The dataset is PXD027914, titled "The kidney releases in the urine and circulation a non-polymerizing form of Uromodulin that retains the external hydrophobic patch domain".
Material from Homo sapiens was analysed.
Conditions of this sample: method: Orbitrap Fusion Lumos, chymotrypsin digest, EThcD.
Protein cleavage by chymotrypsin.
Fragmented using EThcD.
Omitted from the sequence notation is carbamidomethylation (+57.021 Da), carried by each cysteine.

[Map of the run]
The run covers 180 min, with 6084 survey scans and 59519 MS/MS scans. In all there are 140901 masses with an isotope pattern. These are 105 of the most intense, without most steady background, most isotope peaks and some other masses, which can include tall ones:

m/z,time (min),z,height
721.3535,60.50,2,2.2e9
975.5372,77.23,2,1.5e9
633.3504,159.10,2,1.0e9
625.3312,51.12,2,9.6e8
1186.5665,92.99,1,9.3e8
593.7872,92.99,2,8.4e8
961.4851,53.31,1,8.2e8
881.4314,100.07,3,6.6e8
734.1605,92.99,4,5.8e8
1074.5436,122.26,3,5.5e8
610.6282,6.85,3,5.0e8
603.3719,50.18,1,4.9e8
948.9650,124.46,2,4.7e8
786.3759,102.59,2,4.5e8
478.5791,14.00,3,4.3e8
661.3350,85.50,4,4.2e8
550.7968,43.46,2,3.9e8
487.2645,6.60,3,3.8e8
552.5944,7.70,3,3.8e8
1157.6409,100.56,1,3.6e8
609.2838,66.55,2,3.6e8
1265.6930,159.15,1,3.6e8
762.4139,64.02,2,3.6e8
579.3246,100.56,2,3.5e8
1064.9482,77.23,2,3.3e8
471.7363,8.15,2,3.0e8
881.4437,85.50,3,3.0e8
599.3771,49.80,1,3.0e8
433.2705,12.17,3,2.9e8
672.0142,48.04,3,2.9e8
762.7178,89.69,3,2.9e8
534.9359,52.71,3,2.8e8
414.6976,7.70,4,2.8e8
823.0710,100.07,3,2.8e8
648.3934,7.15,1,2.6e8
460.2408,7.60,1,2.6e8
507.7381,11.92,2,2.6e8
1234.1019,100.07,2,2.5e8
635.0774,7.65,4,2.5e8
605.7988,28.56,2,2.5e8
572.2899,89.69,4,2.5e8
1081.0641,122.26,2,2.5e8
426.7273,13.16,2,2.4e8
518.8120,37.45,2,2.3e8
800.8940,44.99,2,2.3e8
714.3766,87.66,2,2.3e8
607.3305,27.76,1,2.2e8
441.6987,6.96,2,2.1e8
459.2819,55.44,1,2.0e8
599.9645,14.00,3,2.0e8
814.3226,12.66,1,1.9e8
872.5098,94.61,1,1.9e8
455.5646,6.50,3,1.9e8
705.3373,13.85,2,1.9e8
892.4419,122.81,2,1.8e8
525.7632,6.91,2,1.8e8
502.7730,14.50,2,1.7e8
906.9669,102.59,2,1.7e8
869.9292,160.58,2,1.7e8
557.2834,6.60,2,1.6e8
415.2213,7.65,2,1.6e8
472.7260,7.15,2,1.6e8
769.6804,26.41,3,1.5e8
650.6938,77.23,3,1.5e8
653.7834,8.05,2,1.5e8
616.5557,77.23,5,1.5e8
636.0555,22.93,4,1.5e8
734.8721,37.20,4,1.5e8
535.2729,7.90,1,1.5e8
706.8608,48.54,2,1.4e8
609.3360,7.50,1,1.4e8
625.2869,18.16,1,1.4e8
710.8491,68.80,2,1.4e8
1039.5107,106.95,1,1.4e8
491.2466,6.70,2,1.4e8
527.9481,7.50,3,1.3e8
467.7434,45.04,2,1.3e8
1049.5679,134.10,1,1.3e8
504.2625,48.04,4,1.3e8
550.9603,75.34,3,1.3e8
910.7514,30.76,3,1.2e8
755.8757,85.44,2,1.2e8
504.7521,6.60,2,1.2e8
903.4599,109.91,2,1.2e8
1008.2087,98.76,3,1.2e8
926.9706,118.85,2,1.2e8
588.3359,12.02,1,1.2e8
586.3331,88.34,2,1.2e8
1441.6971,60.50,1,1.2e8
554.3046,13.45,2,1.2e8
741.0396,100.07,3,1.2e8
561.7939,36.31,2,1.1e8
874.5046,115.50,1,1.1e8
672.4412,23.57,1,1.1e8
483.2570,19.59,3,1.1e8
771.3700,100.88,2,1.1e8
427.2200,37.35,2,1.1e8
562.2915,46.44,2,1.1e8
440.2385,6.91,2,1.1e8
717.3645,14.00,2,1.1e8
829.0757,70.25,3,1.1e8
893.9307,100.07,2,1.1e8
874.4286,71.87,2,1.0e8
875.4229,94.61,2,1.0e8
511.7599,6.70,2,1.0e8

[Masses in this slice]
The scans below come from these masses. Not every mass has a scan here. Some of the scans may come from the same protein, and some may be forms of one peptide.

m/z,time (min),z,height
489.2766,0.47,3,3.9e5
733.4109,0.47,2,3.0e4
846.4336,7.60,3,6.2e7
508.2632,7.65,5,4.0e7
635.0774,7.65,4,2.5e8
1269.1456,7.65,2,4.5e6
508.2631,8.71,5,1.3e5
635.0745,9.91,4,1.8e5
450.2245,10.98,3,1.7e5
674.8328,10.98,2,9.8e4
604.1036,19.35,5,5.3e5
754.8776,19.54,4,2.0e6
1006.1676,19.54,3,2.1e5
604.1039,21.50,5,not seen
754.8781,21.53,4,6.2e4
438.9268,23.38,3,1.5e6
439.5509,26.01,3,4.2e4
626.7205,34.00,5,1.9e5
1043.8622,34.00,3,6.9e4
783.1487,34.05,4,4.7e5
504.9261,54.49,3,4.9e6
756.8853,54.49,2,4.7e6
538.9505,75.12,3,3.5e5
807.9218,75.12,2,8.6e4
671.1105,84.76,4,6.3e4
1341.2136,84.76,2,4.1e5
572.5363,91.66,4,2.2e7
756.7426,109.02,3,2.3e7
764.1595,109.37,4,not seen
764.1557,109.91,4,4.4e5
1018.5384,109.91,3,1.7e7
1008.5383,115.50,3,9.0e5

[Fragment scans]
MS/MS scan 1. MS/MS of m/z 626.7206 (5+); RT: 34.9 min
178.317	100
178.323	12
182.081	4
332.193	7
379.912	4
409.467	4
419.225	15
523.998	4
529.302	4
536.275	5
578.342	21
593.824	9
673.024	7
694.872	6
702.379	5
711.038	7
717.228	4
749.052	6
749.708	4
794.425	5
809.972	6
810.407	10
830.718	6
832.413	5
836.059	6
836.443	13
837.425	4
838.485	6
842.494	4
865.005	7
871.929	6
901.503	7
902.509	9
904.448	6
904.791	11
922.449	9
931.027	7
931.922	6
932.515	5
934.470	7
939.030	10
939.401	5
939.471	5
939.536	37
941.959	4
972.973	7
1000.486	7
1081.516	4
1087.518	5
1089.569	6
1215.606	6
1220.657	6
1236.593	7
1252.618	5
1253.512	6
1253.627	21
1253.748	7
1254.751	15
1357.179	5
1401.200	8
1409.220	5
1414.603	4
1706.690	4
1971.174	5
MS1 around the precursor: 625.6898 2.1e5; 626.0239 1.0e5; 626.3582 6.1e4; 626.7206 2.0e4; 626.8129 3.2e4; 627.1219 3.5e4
Candidate sequences:
1. KADSSPVKAGVETTTPSKQSNNKYAASSYL	very likely, 90%
Annotated peaks: z9+ at 1000.486; z16++ at 871.929; z17++ at 922.449; z18++ at 972.973; z23+++ at 810.407; z26+++ at 904.791; c3+ at 332.193; c4+ at 419.225; c7+ at 702.379; c9+ at 901.503; c11++ at 529.302; c12++ at 593.824; c14++ at 694.872; c20+++ at 673.024; c21+++ at 711.038; c22+++ at 749.052; b13-NH3+ at 1253.627

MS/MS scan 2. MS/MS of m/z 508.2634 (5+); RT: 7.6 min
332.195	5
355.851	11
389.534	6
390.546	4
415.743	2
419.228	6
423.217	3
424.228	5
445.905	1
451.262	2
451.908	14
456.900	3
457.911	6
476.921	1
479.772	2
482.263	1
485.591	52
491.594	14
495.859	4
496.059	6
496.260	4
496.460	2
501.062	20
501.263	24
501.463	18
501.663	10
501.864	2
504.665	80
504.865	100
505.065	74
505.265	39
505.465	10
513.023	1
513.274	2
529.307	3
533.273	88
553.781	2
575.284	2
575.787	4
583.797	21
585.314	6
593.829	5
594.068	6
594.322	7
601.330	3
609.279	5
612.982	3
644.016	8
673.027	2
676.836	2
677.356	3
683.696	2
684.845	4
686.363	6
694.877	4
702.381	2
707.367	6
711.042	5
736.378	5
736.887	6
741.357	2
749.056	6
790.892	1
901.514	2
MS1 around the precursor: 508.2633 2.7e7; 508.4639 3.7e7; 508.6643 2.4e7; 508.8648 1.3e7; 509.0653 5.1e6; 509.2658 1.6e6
Compared with scan 1, this peptide measures about 592.29 Da lighter. Recurring here: scan 1's c7+, c9+, c11++, c12++, c14++, c20+++, c21+++ and c22+++. Moved by the same mass, divided by the ion's charge: scan 1's z16++ to 575.787 (z10++ here), z18++ to 676.836 (z12++ here), z23+++ to 612.982 (z17+++ here), z26+++ to 707.367 (z20+++ here).
Candidate sequences:
1. KADSSPVKAGVETTTPSKQSNNKY	near certain, 99%
Annotated peaks: y9++ at 533.273; y9+++ at 355.851; y10++ at 583.797; y10+++ at 389.534; y11+++ at 423.217; y12++ at 684.845; y12+++ at 456.900; y19+++ at 683.696; z5+ at 609.279; z10++ at 575.787; z12++ at 676.836; z13++ at 741.357; z14++ at 790.892; z17+++ at 612.982; z20+++ at 707.367; z21+++ at 736.378; b12++ at 585.314; b12+++ at 390.546; b13+++ at 424.228; b14++ at 686.363; b14+++ at 457.911; b15++ at 736.887; b15+++ at 491.594; c3+ at 332.195; c4+ at 419.228; c7+ at 702.381; c8++ at 415.743; c9+ at 901.514; c9++ at 451.262; c10++ at 479.772; c11++ at 529.307; c12++ at 593.829; c14++ at 694.877; c18+++ at 601.330; c19+++ at 644.016; c20+++ at 673.027; c21+++ at 711.042; c22+++ at 749.056; y10-NH3++ at 575.284; b14-H2O++ at 677.356; parent-H2O^5 at 504.665; parent-NH3^5 at 504.865; parent-NH3^5 iso1 at 505.065; parent-NH3^5 iso2 at 505.265; parent-NH3^5 iso3 at 505.465

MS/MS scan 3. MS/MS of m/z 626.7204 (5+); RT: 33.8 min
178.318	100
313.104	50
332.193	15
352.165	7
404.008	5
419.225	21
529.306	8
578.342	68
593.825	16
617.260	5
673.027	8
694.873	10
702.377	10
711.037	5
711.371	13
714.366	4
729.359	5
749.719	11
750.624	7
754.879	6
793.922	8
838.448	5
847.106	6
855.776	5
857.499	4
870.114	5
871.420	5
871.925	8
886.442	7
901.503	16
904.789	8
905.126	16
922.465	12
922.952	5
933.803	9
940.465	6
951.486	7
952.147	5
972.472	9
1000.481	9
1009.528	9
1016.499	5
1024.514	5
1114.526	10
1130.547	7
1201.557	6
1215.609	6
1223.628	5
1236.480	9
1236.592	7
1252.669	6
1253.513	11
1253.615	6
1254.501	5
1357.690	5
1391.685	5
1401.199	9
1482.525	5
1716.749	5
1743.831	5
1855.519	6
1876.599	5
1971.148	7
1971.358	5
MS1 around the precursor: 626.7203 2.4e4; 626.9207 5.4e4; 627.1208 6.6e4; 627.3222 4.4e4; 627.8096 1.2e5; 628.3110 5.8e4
Same precursor as scan 1. Recurring here: that scan's c11++, c12++, c14++, c20+++, c21+++, z9+, z16++ and z26+++.
Candidate sequences:
1. KADSSPVKAGVETTTPSKQSNNKYAASSYL	near certain, 99%
Annotated peaks: y9+ at 1016.499; y10+ at 1130.547; z8+ at 886.442; z9+ at 1000.481; z10+ at 1114.526; z11+ at 1201.557; z13++ at 729.359; z16++ at 871.925; z26+++ at 904.789; z27+++ at 933.803; c3+ at 332.193; c4+ at 419.225; c7+ at 702.377; c9+ at 901.503; c11++ at 529.306; c12++ at 593.825; c14++ at 694.873; c16++ at 793.922; c20+++ at 673.027; c21+++ at 711.037; c28+++ at 951.486; y16-NH3++ at 871.420; y18-NH3++ at 972.472; c21+++ iso1 at 711.371; z26+++ iso1 at 905.126

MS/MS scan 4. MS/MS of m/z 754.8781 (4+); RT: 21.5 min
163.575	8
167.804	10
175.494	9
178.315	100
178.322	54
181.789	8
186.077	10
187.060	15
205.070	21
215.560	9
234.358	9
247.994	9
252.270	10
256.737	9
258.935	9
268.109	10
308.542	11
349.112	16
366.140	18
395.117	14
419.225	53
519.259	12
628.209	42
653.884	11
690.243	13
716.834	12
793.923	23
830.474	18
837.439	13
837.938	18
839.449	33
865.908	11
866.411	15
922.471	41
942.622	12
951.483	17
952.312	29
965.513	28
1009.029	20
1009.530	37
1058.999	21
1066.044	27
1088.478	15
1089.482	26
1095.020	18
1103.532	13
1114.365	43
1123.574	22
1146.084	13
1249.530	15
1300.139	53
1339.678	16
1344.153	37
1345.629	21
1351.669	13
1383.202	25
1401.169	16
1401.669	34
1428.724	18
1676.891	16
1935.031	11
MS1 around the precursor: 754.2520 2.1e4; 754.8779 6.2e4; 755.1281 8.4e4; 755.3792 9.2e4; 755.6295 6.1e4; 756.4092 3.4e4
Compared with scan 3, the neutral mass is about 113.08 Da lighter. The peaks in common include that scan's c4+, c16++ and c28+++. Shifted by that mass: that scan's z11+ to 1088.478 (z10+ here).
Candidate sequences:
1. KADSSPVKAGVETTTPSKQSNNKYAASSY	near certain, 99%
Annotated peaks: y26++ at 1351.669; z10+ at 1088.478; z16++ at 865.908; z20++ at 1058.999; z25++ at 1300.139; z27++ at 1401.169; c4+ at 419.225; c8+ at 830.474; c16++ at 793.923; c17++ at 837.439; c19++ at 965.513; c20++ at 1009.029; c21++ at 1066.044; c26++ at 1339.678; c27++ at 1383.202; c27+++ at 922.471; c28+++ at 951.483; z10+H+ at 1089.482; z12+H+ at 1345.629; c17++ iso1 at 837.938; z16++ iso1 at 866.411; c20++ iso1 at 1009.530; z27++ iso1 at 1401.669

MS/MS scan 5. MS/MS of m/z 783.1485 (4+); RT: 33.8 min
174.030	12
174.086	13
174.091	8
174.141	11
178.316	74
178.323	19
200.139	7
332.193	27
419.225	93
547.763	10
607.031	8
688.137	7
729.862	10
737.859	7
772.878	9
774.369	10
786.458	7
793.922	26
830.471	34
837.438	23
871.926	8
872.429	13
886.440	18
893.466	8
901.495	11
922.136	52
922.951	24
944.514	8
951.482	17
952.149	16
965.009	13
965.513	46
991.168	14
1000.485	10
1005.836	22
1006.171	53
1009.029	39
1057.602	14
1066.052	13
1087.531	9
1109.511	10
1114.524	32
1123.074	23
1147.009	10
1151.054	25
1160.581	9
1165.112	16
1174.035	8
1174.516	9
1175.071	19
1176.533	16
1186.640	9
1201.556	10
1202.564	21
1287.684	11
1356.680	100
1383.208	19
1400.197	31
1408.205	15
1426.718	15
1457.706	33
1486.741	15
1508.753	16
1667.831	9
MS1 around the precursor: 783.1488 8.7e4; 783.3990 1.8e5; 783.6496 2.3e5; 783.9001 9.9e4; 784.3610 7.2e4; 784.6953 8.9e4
The same neutral mass as scan 3, at another charge and at about the same time. Shared peaks include that scan's c4+, c16++, c28+++, z8+, z9+, z10+, z11+ and z16++.
Candidate sequences:
1. KADSSPVKAGVETTTPSKQSNNKYAASSYL	near certain, 99%
Annotated peaks: y7+ at 774.369; y27++ at 1408.205; z8+ at 886.440; z9+ at 1000.485; z10+ at 1114.524; z11+ at 1201.556; z13+ at 1457.706; z14++ at 772.878; z16++ at 871.926; z22++ at 1151.054; z26++ at 1356.680; z27++ at 1400.197; b2+ at 200.139; c3+ at 332.193; c4+ at 419.225; c8+ at 830.471; c11+ at 1057.602; c12+ at 1186.640; c13+ at 1287.684; c16++ at 793.922; c17++ at 837.438; c19++ at 965.513; c20++ at 1009.029; c21++ at 1066.052; c22++ at 1123.074; c26+++ at 893.466; c27++ at 1383.208; c28++ at 1426.718; c28+++ at 951.482; c29+++ at 1005.836; z11+H+ at 1202.564; z16++ iso1 at 872.429; c29+++ iso1 at 1006.171

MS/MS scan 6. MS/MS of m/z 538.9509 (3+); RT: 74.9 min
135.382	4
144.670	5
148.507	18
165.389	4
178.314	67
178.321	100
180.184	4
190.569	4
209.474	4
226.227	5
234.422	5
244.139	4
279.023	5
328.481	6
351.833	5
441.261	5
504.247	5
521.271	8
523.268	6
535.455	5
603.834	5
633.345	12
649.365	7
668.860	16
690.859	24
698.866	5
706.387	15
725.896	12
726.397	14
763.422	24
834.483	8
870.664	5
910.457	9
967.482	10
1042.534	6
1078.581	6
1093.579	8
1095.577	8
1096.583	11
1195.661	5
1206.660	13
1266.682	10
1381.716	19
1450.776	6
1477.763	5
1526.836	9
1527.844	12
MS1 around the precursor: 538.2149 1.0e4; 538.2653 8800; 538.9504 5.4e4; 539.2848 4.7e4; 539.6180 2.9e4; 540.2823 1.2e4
Candidate sequences:
1. AFDAVKGKCVLFPY	near certain, 99%
Annotated peaks: y12++ at 698.866; z4+ at 523.268; z7+ at 910.457; z8+ at 967.482; z9+ at 1095.577; z11++ at 633.345; z12++ at 690.859; b5+ at 504.247; b12++ at 668.860; c5+ at 521.271; c6+ at 649.365; c7+ at 706.387; c8+ at 834.483; c10+ at 1093.579; c11+ at 1206.660; c11++ at 603.834; c13+ at 1450.776; c13++ at 725.896; z9+H+ at 1096.583; z11+H+ at 1266.682; z12+H+ at 1381.716; c13++ iso1 at 726.397

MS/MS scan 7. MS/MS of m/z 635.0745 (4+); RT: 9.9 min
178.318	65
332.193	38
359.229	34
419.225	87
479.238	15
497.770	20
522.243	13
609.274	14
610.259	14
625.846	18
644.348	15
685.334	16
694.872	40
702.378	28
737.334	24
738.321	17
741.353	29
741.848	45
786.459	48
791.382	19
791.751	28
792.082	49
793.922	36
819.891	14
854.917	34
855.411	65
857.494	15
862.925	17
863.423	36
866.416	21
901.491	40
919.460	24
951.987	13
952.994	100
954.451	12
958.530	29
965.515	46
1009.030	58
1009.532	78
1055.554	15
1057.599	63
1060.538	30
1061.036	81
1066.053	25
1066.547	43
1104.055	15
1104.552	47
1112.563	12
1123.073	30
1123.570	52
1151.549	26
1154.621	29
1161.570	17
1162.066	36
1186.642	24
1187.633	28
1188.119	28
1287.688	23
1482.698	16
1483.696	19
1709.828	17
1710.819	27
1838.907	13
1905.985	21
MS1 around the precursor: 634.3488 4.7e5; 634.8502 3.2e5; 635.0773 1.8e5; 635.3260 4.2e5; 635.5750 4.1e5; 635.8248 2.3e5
The same neutral mass as scan 2, in a different charge state, but 2 min later. Shared peaks include that scan's c3+, c4+, c7+, c14++, z5+ and z13++.
Candidate sequences:
1. KADSSPVKAGVETTTPSKQSNNKY	near certain, 99%
Annotated peaks: y16++ at 862.925; z4+ at 522.243; z5+ at 609.274; z6+ at 737.334; z13++ at 741.353; z16++ at 854.917; z20++ at 1060.538; z21++ at 1104.055; z22++ at 1161.570; c3+ at 332.193; c4+ at 419.225; c7+ at 702.378; c10+ at 958.530; c11+ at 1057.599; c12+ at 1186.642; c13+ at 1287.688; c13++ at 644.348; c14++ at 694.872; c16++ at 793.922; c18++ at 901.491; c19++ at 965.515; c20++ at 1009.030; c21++ at 1066.053; c22++ at 1123.073; c23+++ at 791.751; z13+H+ at 1482.698; z16+H+ at 1709.828; z13++ iso1 at 741.848; c23+++ iso1 at 792.082; z16++ iso1 at 855.411; c20++ iso1 at 1009.532; c21++ iso1 at 1066.547; c22++ iso1 at 1123.570; z22++ iso1 at 1162.066; z13+H+ iso1 at 1483.696; z16+H+ iso1 at 1710.819

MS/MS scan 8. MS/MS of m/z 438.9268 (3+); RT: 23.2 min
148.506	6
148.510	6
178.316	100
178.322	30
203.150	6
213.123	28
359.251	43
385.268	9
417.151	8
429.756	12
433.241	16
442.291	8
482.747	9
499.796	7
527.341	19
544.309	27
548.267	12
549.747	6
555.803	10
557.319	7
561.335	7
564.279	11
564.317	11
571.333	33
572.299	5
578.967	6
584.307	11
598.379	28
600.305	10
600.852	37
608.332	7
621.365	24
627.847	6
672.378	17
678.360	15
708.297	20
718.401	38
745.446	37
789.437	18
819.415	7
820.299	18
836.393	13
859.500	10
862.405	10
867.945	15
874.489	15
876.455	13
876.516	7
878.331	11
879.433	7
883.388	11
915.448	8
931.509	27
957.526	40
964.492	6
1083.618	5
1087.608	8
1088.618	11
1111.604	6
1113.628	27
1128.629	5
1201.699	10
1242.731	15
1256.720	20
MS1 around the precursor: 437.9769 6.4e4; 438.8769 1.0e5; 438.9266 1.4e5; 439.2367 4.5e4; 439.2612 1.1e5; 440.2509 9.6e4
Candidate sequences:
1. GKRAPAFEGRIL	near certain, 99%
Annotated peaks: z3+ at 385.268; z4+ at 442.291; z5+ at 571.333; z6+ at 718.401; z7+ at 789.437; z9+ at 957.526; z10+ at 1113.628; z10++ at 557.319; z11++ at 621.365; c2+ at 203.150; c3+ at 359.251; c5+ at 527.341; c6+ at 598.379; c7+ at 745.446; c8+ at 874.489; c9+ at 931.509; c10+ at 1087.608; c10++ at 544.309; c11++ at 600.852; z11+H+ at 1242.731; c10+ iso1 at 1088.618

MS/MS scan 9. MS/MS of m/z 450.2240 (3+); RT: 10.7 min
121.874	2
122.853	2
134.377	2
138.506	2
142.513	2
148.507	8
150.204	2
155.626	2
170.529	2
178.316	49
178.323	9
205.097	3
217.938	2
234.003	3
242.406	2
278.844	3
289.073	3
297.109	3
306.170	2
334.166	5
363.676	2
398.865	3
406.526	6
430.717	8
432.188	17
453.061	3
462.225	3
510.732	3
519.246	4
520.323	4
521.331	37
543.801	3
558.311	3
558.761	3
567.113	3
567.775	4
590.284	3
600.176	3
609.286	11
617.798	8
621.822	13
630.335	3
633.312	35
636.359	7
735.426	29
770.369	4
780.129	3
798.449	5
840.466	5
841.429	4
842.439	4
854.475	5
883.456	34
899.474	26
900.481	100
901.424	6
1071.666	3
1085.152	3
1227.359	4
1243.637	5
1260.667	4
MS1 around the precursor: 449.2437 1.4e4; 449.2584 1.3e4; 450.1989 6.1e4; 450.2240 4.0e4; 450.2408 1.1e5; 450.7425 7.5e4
Candidate sequences:
1. CRQGARGGCITL	very likely, 90%
Annotated peaks: b10++ at 558.761; b11++ at 609.286; c2+ at 334.166; c3+ at 462.225; c4+ at 519.246; c5+ at 590.284; c8++ at 430.717; c9++ at 510.732; c11++ at 617.798

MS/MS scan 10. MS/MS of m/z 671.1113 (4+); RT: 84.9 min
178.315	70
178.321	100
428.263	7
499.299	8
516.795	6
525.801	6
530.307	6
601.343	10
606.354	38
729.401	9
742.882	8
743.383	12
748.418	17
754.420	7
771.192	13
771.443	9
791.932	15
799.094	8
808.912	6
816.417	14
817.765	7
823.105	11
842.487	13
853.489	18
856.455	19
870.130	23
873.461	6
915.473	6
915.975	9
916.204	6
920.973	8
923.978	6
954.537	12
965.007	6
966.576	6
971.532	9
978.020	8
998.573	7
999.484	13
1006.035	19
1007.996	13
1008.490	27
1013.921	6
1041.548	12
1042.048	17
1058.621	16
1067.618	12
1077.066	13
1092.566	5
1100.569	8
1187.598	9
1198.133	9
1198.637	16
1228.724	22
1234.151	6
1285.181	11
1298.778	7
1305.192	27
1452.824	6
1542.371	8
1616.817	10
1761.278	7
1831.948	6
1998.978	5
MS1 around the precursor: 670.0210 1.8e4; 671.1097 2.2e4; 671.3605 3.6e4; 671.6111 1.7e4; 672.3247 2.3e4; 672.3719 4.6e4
Candidate sequences:
1. GQPKAAPSVTLFPPSSEELQANKATL	near certain, 99%
Annotated peaks: y14++ at 742.882; y15++ at 816.417; z5+ at 530.307; z6+ at 601.343; z7+ at 729.401; z8+ at 842.487; z9+ at 971.532; z10+ at 1100.569; z11+ at 1187.598; z17++ at 915.473; z18++ at 965.007; z21++ at 1092.566; z25+++ at 870.130; b11++ at 525.801; c4+ at 428.263; c5+ at 499.299; c8+ at 754.420; c9+ at 853.489; c10+ at 954.537; c11+ at 1067.618; c15++ at 748.418; c16++ at 791.932; c17++ at 856.455; c18++ at 920.973; c20++ at 1041.548; c21++ at 1077.066; c23++ at 1198.133; c23+++ at 799.094; z15+H+ at 1616.817; b11-H2O++ at 516.795; y14++ iso1 at 743.383; z17++ iso1 at 915.975; c20++ iso1 at 1042.048; c23++ iso1 at 1198.637

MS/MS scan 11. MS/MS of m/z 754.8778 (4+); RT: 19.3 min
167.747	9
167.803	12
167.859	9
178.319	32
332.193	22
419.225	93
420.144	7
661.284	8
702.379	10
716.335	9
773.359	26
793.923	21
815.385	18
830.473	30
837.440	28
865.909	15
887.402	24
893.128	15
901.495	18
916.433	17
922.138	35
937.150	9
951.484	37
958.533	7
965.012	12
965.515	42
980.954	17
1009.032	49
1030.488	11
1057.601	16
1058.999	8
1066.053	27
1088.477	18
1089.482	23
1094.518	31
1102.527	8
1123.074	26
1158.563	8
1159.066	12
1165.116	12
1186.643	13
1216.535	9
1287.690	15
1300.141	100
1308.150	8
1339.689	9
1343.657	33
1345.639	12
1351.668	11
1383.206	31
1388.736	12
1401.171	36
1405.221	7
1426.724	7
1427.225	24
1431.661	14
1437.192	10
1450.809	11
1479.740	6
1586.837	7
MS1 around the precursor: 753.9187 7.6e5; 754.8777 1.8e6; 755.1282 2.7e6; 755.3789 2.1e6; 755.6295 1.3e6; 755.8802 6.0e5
Same precursor as scan 4, but 2 min earlier. Recurring here: scan 4's c27++, c28+++, y26++, z10+, z16++, z20++, z25++ and z27++.
Candidate sequences:
1. KADSSPVKAGVETTTPSKQSNNKYAASSY	near certain, 99%
Annotated peaks: y6+ at 661.284; y21++ at 1102.527; y25++ at 1308.150; y26++ at 1351.668; z7+ at 773.359; z8+ at 887.402; z10+ at 1088.477; z11+ at 1216.535; z13+ at 1431.661; z13++ at 716.335; z15++ at 815.385; z16++ at 865.909; z17++ at 916.433; z18++ at 980.954; z19++ at 1030.488; z20++ at 1058.999; z21++ at 1094.518; z22++ at 1158.563; z25++ at 1300.141; z26++ at 1343.657; z27++ at 1401.171; c3+ at 332.193; c4+ at 419.225; c7+ at 702.379; c8+ at 830.473; c10+ at 958.533; c11+ at 1057.601; c12+ at 1186.643; c13+ at 1287.690; c14+ at 1388.736; c16+ at 1586.837; c16++ at 793.923; c17++ at 837.440; c19++ at 965.515; c20++ at 1009.032; c21++ at 1066.053; c22++ at 1123.074; c26++ at 1339.689; c27++ at 1383.206; c28++ at 1426.724; c28+++ at 951.484; z10+H+ at 1089.482; z12+H+ at 1345.639; z22++ iso1 at 1159.066; c28++ iso1 at 1427.225

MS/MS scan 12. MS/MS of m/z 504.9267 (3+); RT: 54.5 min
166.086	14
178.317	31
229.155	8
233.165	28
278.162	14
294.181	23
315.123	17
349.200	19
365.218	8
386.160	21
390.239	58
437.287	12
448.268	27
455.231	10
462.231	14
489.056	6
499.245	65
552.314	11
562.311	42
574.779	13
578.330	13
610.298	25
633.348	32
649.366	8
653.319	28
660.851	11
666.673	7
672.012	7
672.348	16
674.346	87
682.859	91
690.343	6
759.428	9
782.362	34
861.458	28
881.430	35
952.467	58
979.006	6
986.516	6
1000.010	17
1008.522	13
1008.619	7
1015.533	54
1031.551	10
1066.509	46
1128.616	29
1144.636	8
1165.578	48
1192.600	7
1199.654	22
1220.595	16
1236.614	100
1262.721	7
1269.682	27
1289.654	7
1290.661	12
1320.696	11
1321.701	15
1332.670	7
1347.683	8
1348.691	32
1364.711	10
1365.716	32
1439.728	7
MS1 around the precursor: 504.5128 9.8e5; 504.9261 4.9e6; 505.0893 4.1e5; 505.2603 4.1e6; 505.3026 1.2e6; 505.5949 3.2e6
Candidate sequences:
1. HCALGPEVANVAKF	near certain, 99%
Annotated peaks: y1+ at 166.086; y2+ at 294.181; y3+ at 365.218; y5+ at 578.330; y6+ at 649.366; y10+ at 1031.551; y11+ at 1144.636; z2+ at 278.162; z3+ at 349.200; z4+ at 448.268; z5+ at 562.311; z6+ at 633.348; z8+ at 861.458; z10+ at 1015.533; z11+ at 1128.616; z12+ at 1199.654; b11++ at 574.779; b12++ at 610.298; b13+ at 1347.683; b13++ at 674.346; c2+ at 315.123; c3+ at 386.160; c4+ at 499.245; c6+ at 653.319; c7+ at 782.362; c8+ at 881.430; c9+ at 952.467; c10+ at 1066.509; c11+ at 1165.578; c12+ at 1236.614; c13+ at 1364.711; c13++ at 682.859

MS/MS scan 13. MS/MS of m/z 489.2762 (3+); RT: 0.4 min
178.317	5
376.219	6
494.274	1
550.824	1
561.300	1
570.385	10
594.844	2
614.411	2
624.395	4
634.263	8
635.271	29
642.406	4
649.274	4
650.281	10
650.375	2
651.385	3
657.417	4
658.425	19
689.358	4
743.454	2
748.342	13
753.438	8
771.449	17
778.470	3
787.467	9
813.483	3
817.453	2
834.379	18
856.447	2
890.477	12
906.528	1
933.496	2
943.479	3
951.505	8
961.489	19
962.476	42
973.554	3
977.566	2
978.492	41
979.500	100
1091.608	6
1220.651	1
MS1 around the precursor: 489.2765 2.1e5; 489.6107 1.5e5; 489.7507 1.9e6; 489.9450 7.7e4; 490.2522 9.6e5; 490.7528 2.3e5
Candidate sequences:
1. KTENAQKRKSLY	very likely, 90%
Annotated peaks: z4+ at 494.274; z5+ at 650.375; z6+ at 778.470; z7+ at 906.528; z8+ at 977.566; z9+ at 1091.608; z10+ at 1220.651; c3+ at 376.219; c5+ at 561.300; c6+ at 689.358; c7+ at 817.453; c8+ at 973.554; c10++ at 594.844; c11++ at 651.385

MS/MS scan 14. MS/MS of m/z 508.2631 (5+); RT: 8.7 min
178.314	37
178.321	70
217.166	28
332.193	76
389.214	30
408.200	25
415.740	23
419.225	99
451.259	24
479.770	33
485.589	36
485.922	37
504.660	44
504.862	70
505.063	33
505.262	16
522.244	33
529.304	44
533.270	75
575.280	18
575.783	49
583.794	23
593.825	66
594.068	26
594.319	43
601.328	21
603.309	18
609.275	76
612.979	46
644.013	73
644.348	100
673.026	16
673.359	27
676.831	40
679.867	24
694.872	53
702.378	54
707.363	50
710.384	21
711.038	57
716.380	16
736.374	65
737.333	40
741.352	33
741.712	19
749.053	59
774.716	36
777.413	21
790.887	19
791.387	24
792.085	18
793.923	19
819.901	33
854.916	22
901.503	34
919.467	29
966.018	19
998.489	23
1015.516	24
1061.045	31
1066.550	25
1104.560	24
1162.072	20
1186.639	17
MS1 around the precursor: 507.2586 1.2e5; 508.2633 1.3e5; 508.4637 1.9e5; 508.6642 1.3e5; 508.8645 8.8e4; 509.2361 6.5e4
Same precursor as scan 2. The peaks in common include scan 2's z5+, z10++, z12++, z13++, z14++, z17+++, z20+++ and z21+++.
Candidate sequences:
1. KADSSPVKAGVETTTPSKQSNNKY	near certain, 99%
Annotated peaks: y9++ at 533.270; y10++ at 583.794; y21+++ at 741.712; z3+ at 408.200; z4+ at 522.244; z5+ at 609.275; z6+ at 737.333; z10++ at 575.783; z12++ at 676.831; z13++ at 741.352; z14++ at 790.887; z16++ at 854.916; z17+++ at 612.979; z20+++ at 707.363; z21+++ at 736.374; z22+++ at 774.716; c2+ at 217.166; c3+ at 332.193; c4+ at 419.225; c6+ at 603.309; c7+ at 702.378; c8++ at 415.740; c9+ at 901.503; c9++ at 451.259; c10++ at 479.770; c11++ at 529.304; c12+ at 1186.639; c12++ at 593.825; c13++ at 644.348; c14++ at 694.872; c16++ at 793.923; c18+++ at 601.328; c19+++ at 644.013; c20+++ at 673.026; c21+++ at 711.038; c22+++ at 749.053; y10-NH3++ at 575.280; parent-H2O^5 at 504.660; parent-NH3^5 at 504.862; parent-NH3^5 iso1 at 505.063; parent-NH3^5 iso2 at 505.262; c20+++ iso1 at 673.359; z14++ iso1 at 791.387

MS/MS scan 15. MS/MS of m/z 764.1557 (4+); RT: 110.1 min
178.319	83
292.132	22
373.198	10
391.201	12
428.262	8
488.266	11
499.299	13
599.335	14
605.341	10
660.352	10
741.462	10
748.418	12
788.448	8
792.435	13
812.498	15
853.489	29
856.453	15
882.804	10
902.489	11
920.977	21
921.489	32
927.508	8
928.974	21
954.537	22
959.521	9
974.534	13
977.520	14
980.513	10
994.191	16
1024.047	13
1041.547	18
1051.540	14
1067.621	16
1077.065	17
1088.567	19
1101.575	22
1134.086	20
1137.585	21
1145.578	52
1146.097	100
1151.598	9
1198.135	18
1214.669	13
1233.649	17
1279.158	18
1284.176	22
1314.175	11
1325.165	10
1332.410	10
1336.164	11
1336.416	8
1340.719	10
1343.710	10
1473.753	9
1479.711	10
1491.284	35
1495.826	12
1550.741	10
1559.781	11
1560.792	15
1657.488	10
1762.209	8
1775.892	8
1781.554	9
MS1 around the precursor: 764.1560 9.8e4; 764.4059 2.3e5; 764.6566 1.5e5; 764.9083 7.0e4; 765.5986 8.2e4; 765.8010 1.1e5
Against scan 10, the neutral mass is about 372.18 Da heavier. The peaks in common include that scan's c10+, c11+, c15++, c17++, c18++, c20++, c21++ and c23++. Shifted by that mass, divided by the ion's charge: that scan's y14++ to 928.974 (y17++ here), z5+ to 902.489 (z8+ here), z7+ to 1101.575 (z10+ here), z9+ to 1343.710 (z12+ here), z11+ to 1559.781 (z14+ here).
Candidate sequences:
1. GQPKAAPSVTLFPPSSEELQANKATLVCL	near certain, 99%
Annotated peaks: y2+ at 292.132; y3+ at 391.201; y17++ at 928.974; z4+ at 488.266; z6+ at 660.352; z7+ at 788.448; z8+ at 902.489; z10+ at 1101.575; z12+ at 1343.710; z14+ at 1559.781; z25++ at 1314.175; z28+++ at 994.191; b12++ at 599.335; b27+++ at 921.489; c4+ at 428.262; c5+ at 499.299; c9+ at 853.489; c10+ at 954.537; c11+ at 1067.621; c15+ at 1495.826; c15++ at 748.418; c17++ at 856.453; c18++ at 920.977; c19++ at 977.520; c20++ at 1041.547; c21++ at 1077.065; c22++ at 1134.086; c23++ at 1198.135; c24++ at 1233.649; c25++ at 1284.176; c26++ at 1340.719; c28+++ at 980.513; z9+H+ at 974.534; z13+H+ at 1473.753; z14+H+ at 1560.792

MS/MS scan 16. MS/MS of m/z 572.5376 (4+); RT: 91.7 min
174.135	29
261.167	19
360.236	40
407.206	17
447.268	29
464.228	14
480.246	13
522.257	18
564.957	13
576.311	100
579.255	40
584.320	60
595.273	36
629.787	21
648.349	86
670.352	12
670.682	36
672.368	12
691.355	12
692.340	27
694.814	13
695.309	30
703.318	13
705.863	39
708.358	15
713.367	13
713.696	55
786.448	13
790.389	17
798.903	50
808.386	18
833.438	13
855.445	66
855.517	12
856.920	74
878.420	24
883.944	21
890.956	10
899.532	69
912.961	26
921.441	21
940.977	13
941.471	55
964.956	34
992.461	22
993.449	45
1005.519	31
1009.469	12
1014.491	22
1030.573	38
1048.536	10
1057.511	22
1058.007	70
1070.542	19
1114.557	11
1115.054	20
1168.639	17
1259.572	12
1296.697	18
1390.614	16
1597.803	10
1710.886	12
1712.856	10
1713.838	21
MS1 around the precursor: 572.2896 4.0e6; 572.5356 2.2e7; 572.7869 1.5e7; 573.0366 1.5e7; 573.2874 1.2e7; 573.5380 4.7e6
Candidate sequences: not identified

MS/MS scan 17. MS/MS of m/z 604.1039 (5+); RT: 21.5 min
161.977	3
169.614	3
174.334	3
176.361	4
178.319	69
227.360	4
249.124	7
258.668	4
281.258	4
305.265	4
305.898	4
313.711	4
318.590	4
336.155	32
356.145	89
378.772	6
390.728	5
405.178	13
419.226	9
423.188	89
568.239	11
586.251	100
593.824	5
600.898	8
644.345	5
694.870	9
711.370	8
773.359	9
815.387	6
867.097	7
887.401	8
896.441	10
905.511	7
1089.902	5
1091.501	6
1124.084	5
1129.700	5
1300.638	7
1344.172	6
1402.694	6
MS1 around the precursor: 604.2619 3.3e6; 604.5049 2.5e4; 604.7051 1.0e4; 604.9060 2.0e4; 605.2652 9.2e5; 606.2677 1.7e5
Same neutral mass as scan 11, in a different charge state, but 2 min later. Recurring here: that scan's c4+, z7+, z8+ and z15++.
Candidate sequences:
1. KADSSPVKAGVETTTPSKQSNNKYAASSY	very likely, 90%
Annotated peaks: y3+ at 356.145; z7+ at 773.359; z8+ at 887.401; z15++ at 815.387; z25+++ at 867.097; c4+ at 419.226; c12++ at 593.824; c13++ at 644.345; c14++ at 694.870

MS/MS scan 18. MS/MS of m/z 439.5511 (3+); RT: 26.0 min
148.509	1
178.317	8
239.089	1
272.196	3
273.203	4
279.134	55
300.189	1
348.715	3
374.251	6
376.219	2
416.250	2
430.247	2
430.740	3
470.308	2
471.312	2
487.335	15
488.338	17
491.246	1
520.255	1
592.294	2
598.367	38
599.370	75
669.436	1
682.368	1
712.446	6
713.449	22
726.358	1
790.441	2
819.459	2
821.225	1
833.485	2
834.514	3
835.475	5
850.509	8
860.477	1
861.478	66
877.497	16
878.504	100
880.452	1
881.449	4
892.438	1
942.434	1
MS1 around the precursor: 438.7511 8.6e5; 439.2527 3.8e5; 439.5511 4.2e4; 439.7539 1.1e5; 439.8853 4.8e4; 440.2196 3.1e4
Candidate sequences:
1. EKTDTDGKFLY	very likely, 90%
Annotated peaks: z6+ at 726.358; z8+ at 942.434; c3+ at 376.219; c4+ at 491.246; c5+ at 592.294; c8+ at 892.438; c9++ at 520.255; b5-H2O++ at 279.134

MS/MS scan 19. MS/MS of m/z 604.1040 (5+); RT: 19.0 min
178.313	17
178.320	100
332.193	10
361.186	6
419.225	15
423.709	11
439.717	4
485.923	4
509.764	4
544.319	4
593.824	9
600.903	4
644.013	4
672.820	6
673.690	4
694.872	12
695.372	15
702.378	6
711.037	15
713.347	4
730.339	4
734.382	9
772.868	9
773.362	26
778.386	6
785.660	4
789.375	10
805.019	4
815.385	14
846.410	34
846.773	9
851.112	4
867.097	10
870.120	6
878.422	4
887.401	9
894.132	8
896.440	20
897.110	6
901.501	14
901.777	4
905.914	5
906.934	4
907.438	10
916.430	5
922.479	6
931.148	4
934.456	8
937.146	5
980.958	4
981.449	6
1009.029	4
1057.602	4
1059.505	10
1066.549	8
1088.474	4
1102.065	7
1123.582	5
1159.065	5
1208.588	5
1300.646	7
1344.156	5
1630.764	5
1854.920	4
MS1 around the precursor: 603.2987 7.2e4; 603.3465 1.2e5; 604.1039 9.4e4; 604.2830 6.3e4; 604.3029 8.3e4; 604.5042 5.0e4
Same neutral mass as scan 4, at another charge, but 3 min earlier. Recurring here: scan 4's c4+, c20++, c27+++ and z10+.
Candidate sequences:
1. KADSSPVKAGVETTTPSKQSNNKYAASSY	near certain, 99%
Annotated peaks: y7+ at 789.375; y14++ at 772.868; z7+ at 773.362; z8+ at 887.401; z10+ at 1088.474; z12++ at 672.820; z15++ at 815.385; z17++ at 916.430; z18++ at 980.958; z25+++ at 867.097; z27+++ at 934.456; c3+ at 332.193; c4+ at 419.225; c7+ at 702.378; c9+ at 901.501; c11+ at 1057.602; c12++ at 593.824; c14++ at 694.872; c19+++ at 644.013; c20++ at 1009.029; c21+++ at 711.037; c27+++ at 922.479; z15+H+ at 1630.764; c14++ iso1 at 695.372

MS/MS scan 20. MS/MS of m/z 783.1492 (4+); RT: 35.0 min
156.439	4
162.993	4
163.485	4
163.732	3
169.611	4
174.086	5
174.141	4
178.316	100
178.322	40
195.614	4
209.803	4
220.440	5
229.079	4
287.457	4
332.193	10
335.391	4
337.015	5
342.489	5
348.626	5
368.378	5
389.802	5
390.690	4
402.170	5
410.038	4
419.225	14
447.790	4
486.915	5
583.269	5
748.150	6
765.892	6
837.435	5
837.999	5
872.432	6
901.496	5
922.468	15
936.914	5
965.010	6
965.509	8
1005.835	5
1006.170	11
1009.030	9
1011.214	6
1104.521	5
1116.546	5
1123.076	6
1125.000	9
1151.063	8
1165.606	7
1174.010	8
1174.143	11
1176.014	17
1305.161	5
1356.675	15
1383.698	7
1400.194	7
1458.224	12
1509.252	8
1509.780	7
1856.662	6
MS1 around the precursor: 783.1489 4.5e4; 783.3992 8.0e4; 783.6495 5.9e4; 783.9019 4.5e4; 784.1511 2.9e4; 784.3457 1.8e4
Same neutral mass as scan 1, at another charge and at about the same time. Shared peaks include scan 1's c3+, c4+ and c9+.
Candidate sequences:
1. KADSSPVKAGVETTTPSKQSNNKYAASSYL	very likely, 90%
Annotated peaks: z22++ at 1151.063; z26++ at 1356.675; z27++ at 1400.194; c3+ at 332.193; c4+ at 419.225; c9+ at 901.496; c17++ at 837.435; c19++ at 965.509; c20++ at 1009.030; c22++ at 1123.076; c29+++ at 1005.835; c29+++ iso1 at 1006.170

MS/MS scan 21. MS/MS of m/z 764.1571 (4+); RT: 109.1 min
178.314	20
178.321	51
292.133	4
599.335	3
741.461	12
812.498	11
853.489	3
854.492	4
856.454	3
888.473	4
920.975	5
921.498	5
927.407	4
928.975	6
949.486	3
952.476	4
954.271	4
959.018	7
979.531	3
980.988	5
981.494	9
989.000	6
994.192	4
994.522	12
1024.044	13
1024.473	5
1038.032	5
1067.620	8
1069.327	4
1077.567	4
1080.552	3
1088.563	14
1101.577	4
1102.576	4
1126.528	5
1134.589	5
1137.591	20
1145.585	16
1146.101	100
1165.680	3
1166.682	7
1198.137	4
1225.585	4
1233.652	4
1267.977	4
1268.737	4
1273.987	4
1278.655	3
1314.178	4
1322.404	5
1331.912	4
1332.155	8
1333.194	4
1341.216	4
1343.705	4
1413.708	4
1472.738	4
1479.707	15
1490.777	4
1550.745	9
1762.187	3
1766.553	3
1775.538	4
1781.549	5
Same precursor as scan 15. Recurring here: that scan's c23++, c24++, y2+, y17++, z10+, z12+, z25++ and z28+++.
Candidate sequences:
1. GQPKAAPSVTLFPPSSEELQANKATLVCL	near certain, 99%
Annotated peaks: y2+ at 292.133; y17++ at 928.975; z10+ at 1101.577; z12+ at 1343.705; z24++ at 1278.655; z25++ at 1314.178; z28++ at 1490.777; z28+++ at 994.192; b12++ at 599.335; b26+++ at 888.473; b27+++ at 921.498; c9+ at 853.489; c11+ at 1067.620; c17++ at 856.454; c18++ at 920.975; c23++ at 1198.137; c24++ at 1233.652; c9+ iso1 at 854.492; z28+++ iso1 at 994.522; z10+ iso1 at 1102.576

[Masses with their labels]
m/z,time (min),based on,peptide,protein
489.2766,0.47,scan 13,KTENAQKRKSLY,PIGR
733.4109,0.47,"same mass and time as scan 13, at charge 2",KTENAQKRKSLY,PIGR
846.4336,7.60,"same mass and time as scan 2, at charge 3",KADSSPVKAGVETTTPSKQSNNKY,IGLC2 (or a close relative)
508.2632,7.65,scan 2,KADSSPVKAGVETTTPSKQSNNKY,IGLC2 (or a close relative)
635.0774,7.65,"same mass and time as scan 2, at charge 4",KADSSPVKAGVETTTPSKQSNNKY,IGLC2 (or a close relative)
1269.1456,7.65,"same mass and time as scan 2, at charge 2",KADSSPVKAGVETTTPSKQSNNKY,IGLC2 (or a close relative)
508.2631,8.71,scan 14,KADSSPVKAGVETTTPSKQSNNKY,IGLC2 (or a close relative)
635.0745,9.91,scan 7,KADSSPVKAGVETTTPSKQSNNKY,IGLC2 (or a close relative)
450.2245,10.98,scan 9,CRQGARGGCITL,PIGR
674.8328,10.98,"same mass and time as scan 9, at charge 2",CRQGARGGCITL,PIGR
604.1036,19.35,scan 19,KADSSPVKAGVETTTPSKQSNNKYAASSY,IGLC2 (or a close relative)
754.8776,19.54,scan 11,KADSSPVKAGVETTTPSKQSNNKYAASSY,IGLC2 (or a close relative)
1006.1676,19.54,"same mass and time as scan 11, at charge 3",KADSSPVKAGVETTTPSKQSNNKYAASSY,IGLC2 (or a close relative)
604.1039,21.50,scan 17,KADSSPVKAGVETTTPSKQSNNKYAASSY,IGLC2 (or a close relative)
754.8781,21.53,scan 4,KADSSPVKAGVETTTPSKQSNNKYAASSY,IGLC2 (or a close relative)
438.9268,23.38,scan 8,GKRAPAFEGRIL,PIGR
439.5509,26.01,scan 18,EKTDTDGKFLY,AMBP
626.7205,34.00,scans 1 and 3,KADSSPVKAGVETTTPSKQSNNKYAASSYL,IGLC2 (or a close relative)
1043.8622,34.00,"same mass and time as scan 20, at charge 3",KADSSPVKAGVETTTPSKQSNNKYAASSYL,IGLC2 (or a close relative)
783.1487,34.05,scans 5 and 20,KADSSPVKAGVETTTPSKQSNNKYAASSYL,IGLC2 (or a close relative)
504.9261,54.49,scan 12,HCALGPEVANVAKF,PIGR
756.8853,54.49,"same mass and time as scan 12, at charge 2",HCALGPEVANVAKF,PIGR
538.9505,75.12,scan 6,AFDAVKGKCVLFPY,AMBP
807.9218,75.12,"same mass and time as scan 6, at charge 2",AFDAVKGKCVLFPY,AMBP
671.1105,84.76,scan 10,GQPKAAPSVTLFPPSSEELQANKATL,IGLC2 (or a close relative)
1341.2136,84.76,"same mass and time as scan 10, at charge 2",GQPKAAPSVTLFPPSSEELQANKATL,IGLC2 (or a close relative)
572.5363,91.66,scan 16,no label,-
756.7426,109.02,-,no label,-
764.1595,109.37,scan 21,GQPKAAPSVTLFPPSSEELQANKATLVCL,IGLC2 (or a close relative)
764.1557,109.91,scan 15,GQPKAAPSVTLFPPSSEELQANKATLVCL,IGLC2 (or a close relative)
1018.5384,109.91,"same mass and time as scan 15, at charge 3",GQPKAAPSVTLFPPSSEELQANKATLVCL,IGLC2 (or a close relative)
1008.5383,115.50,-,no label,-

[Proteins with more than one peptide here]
- Scans 1, 2, 3, 4, 5, 7, 10, 11, 14, 15, 17, 19, 20 and 21: 5 peptides of Immunoglobulin lambda constant 2 (IGLC2, P0DOY2). These scans cover residues 1-29 and 43-72 of its 106 residues. Each could also come from a close relative.
- Scans 6 and 18: 2 peptides of Protein AMBP (AMBP, P02760). These scans cover residues 99-109 and 304-317 of its 352 residues.
- Scans 8, 9, 12 and 13: 4 peptides of Polymeric immunoglobulin receptor (PIGR, P01833). These scans cover residues 56-67, 155-166, 256-269 and 287-298 of its 764 residues.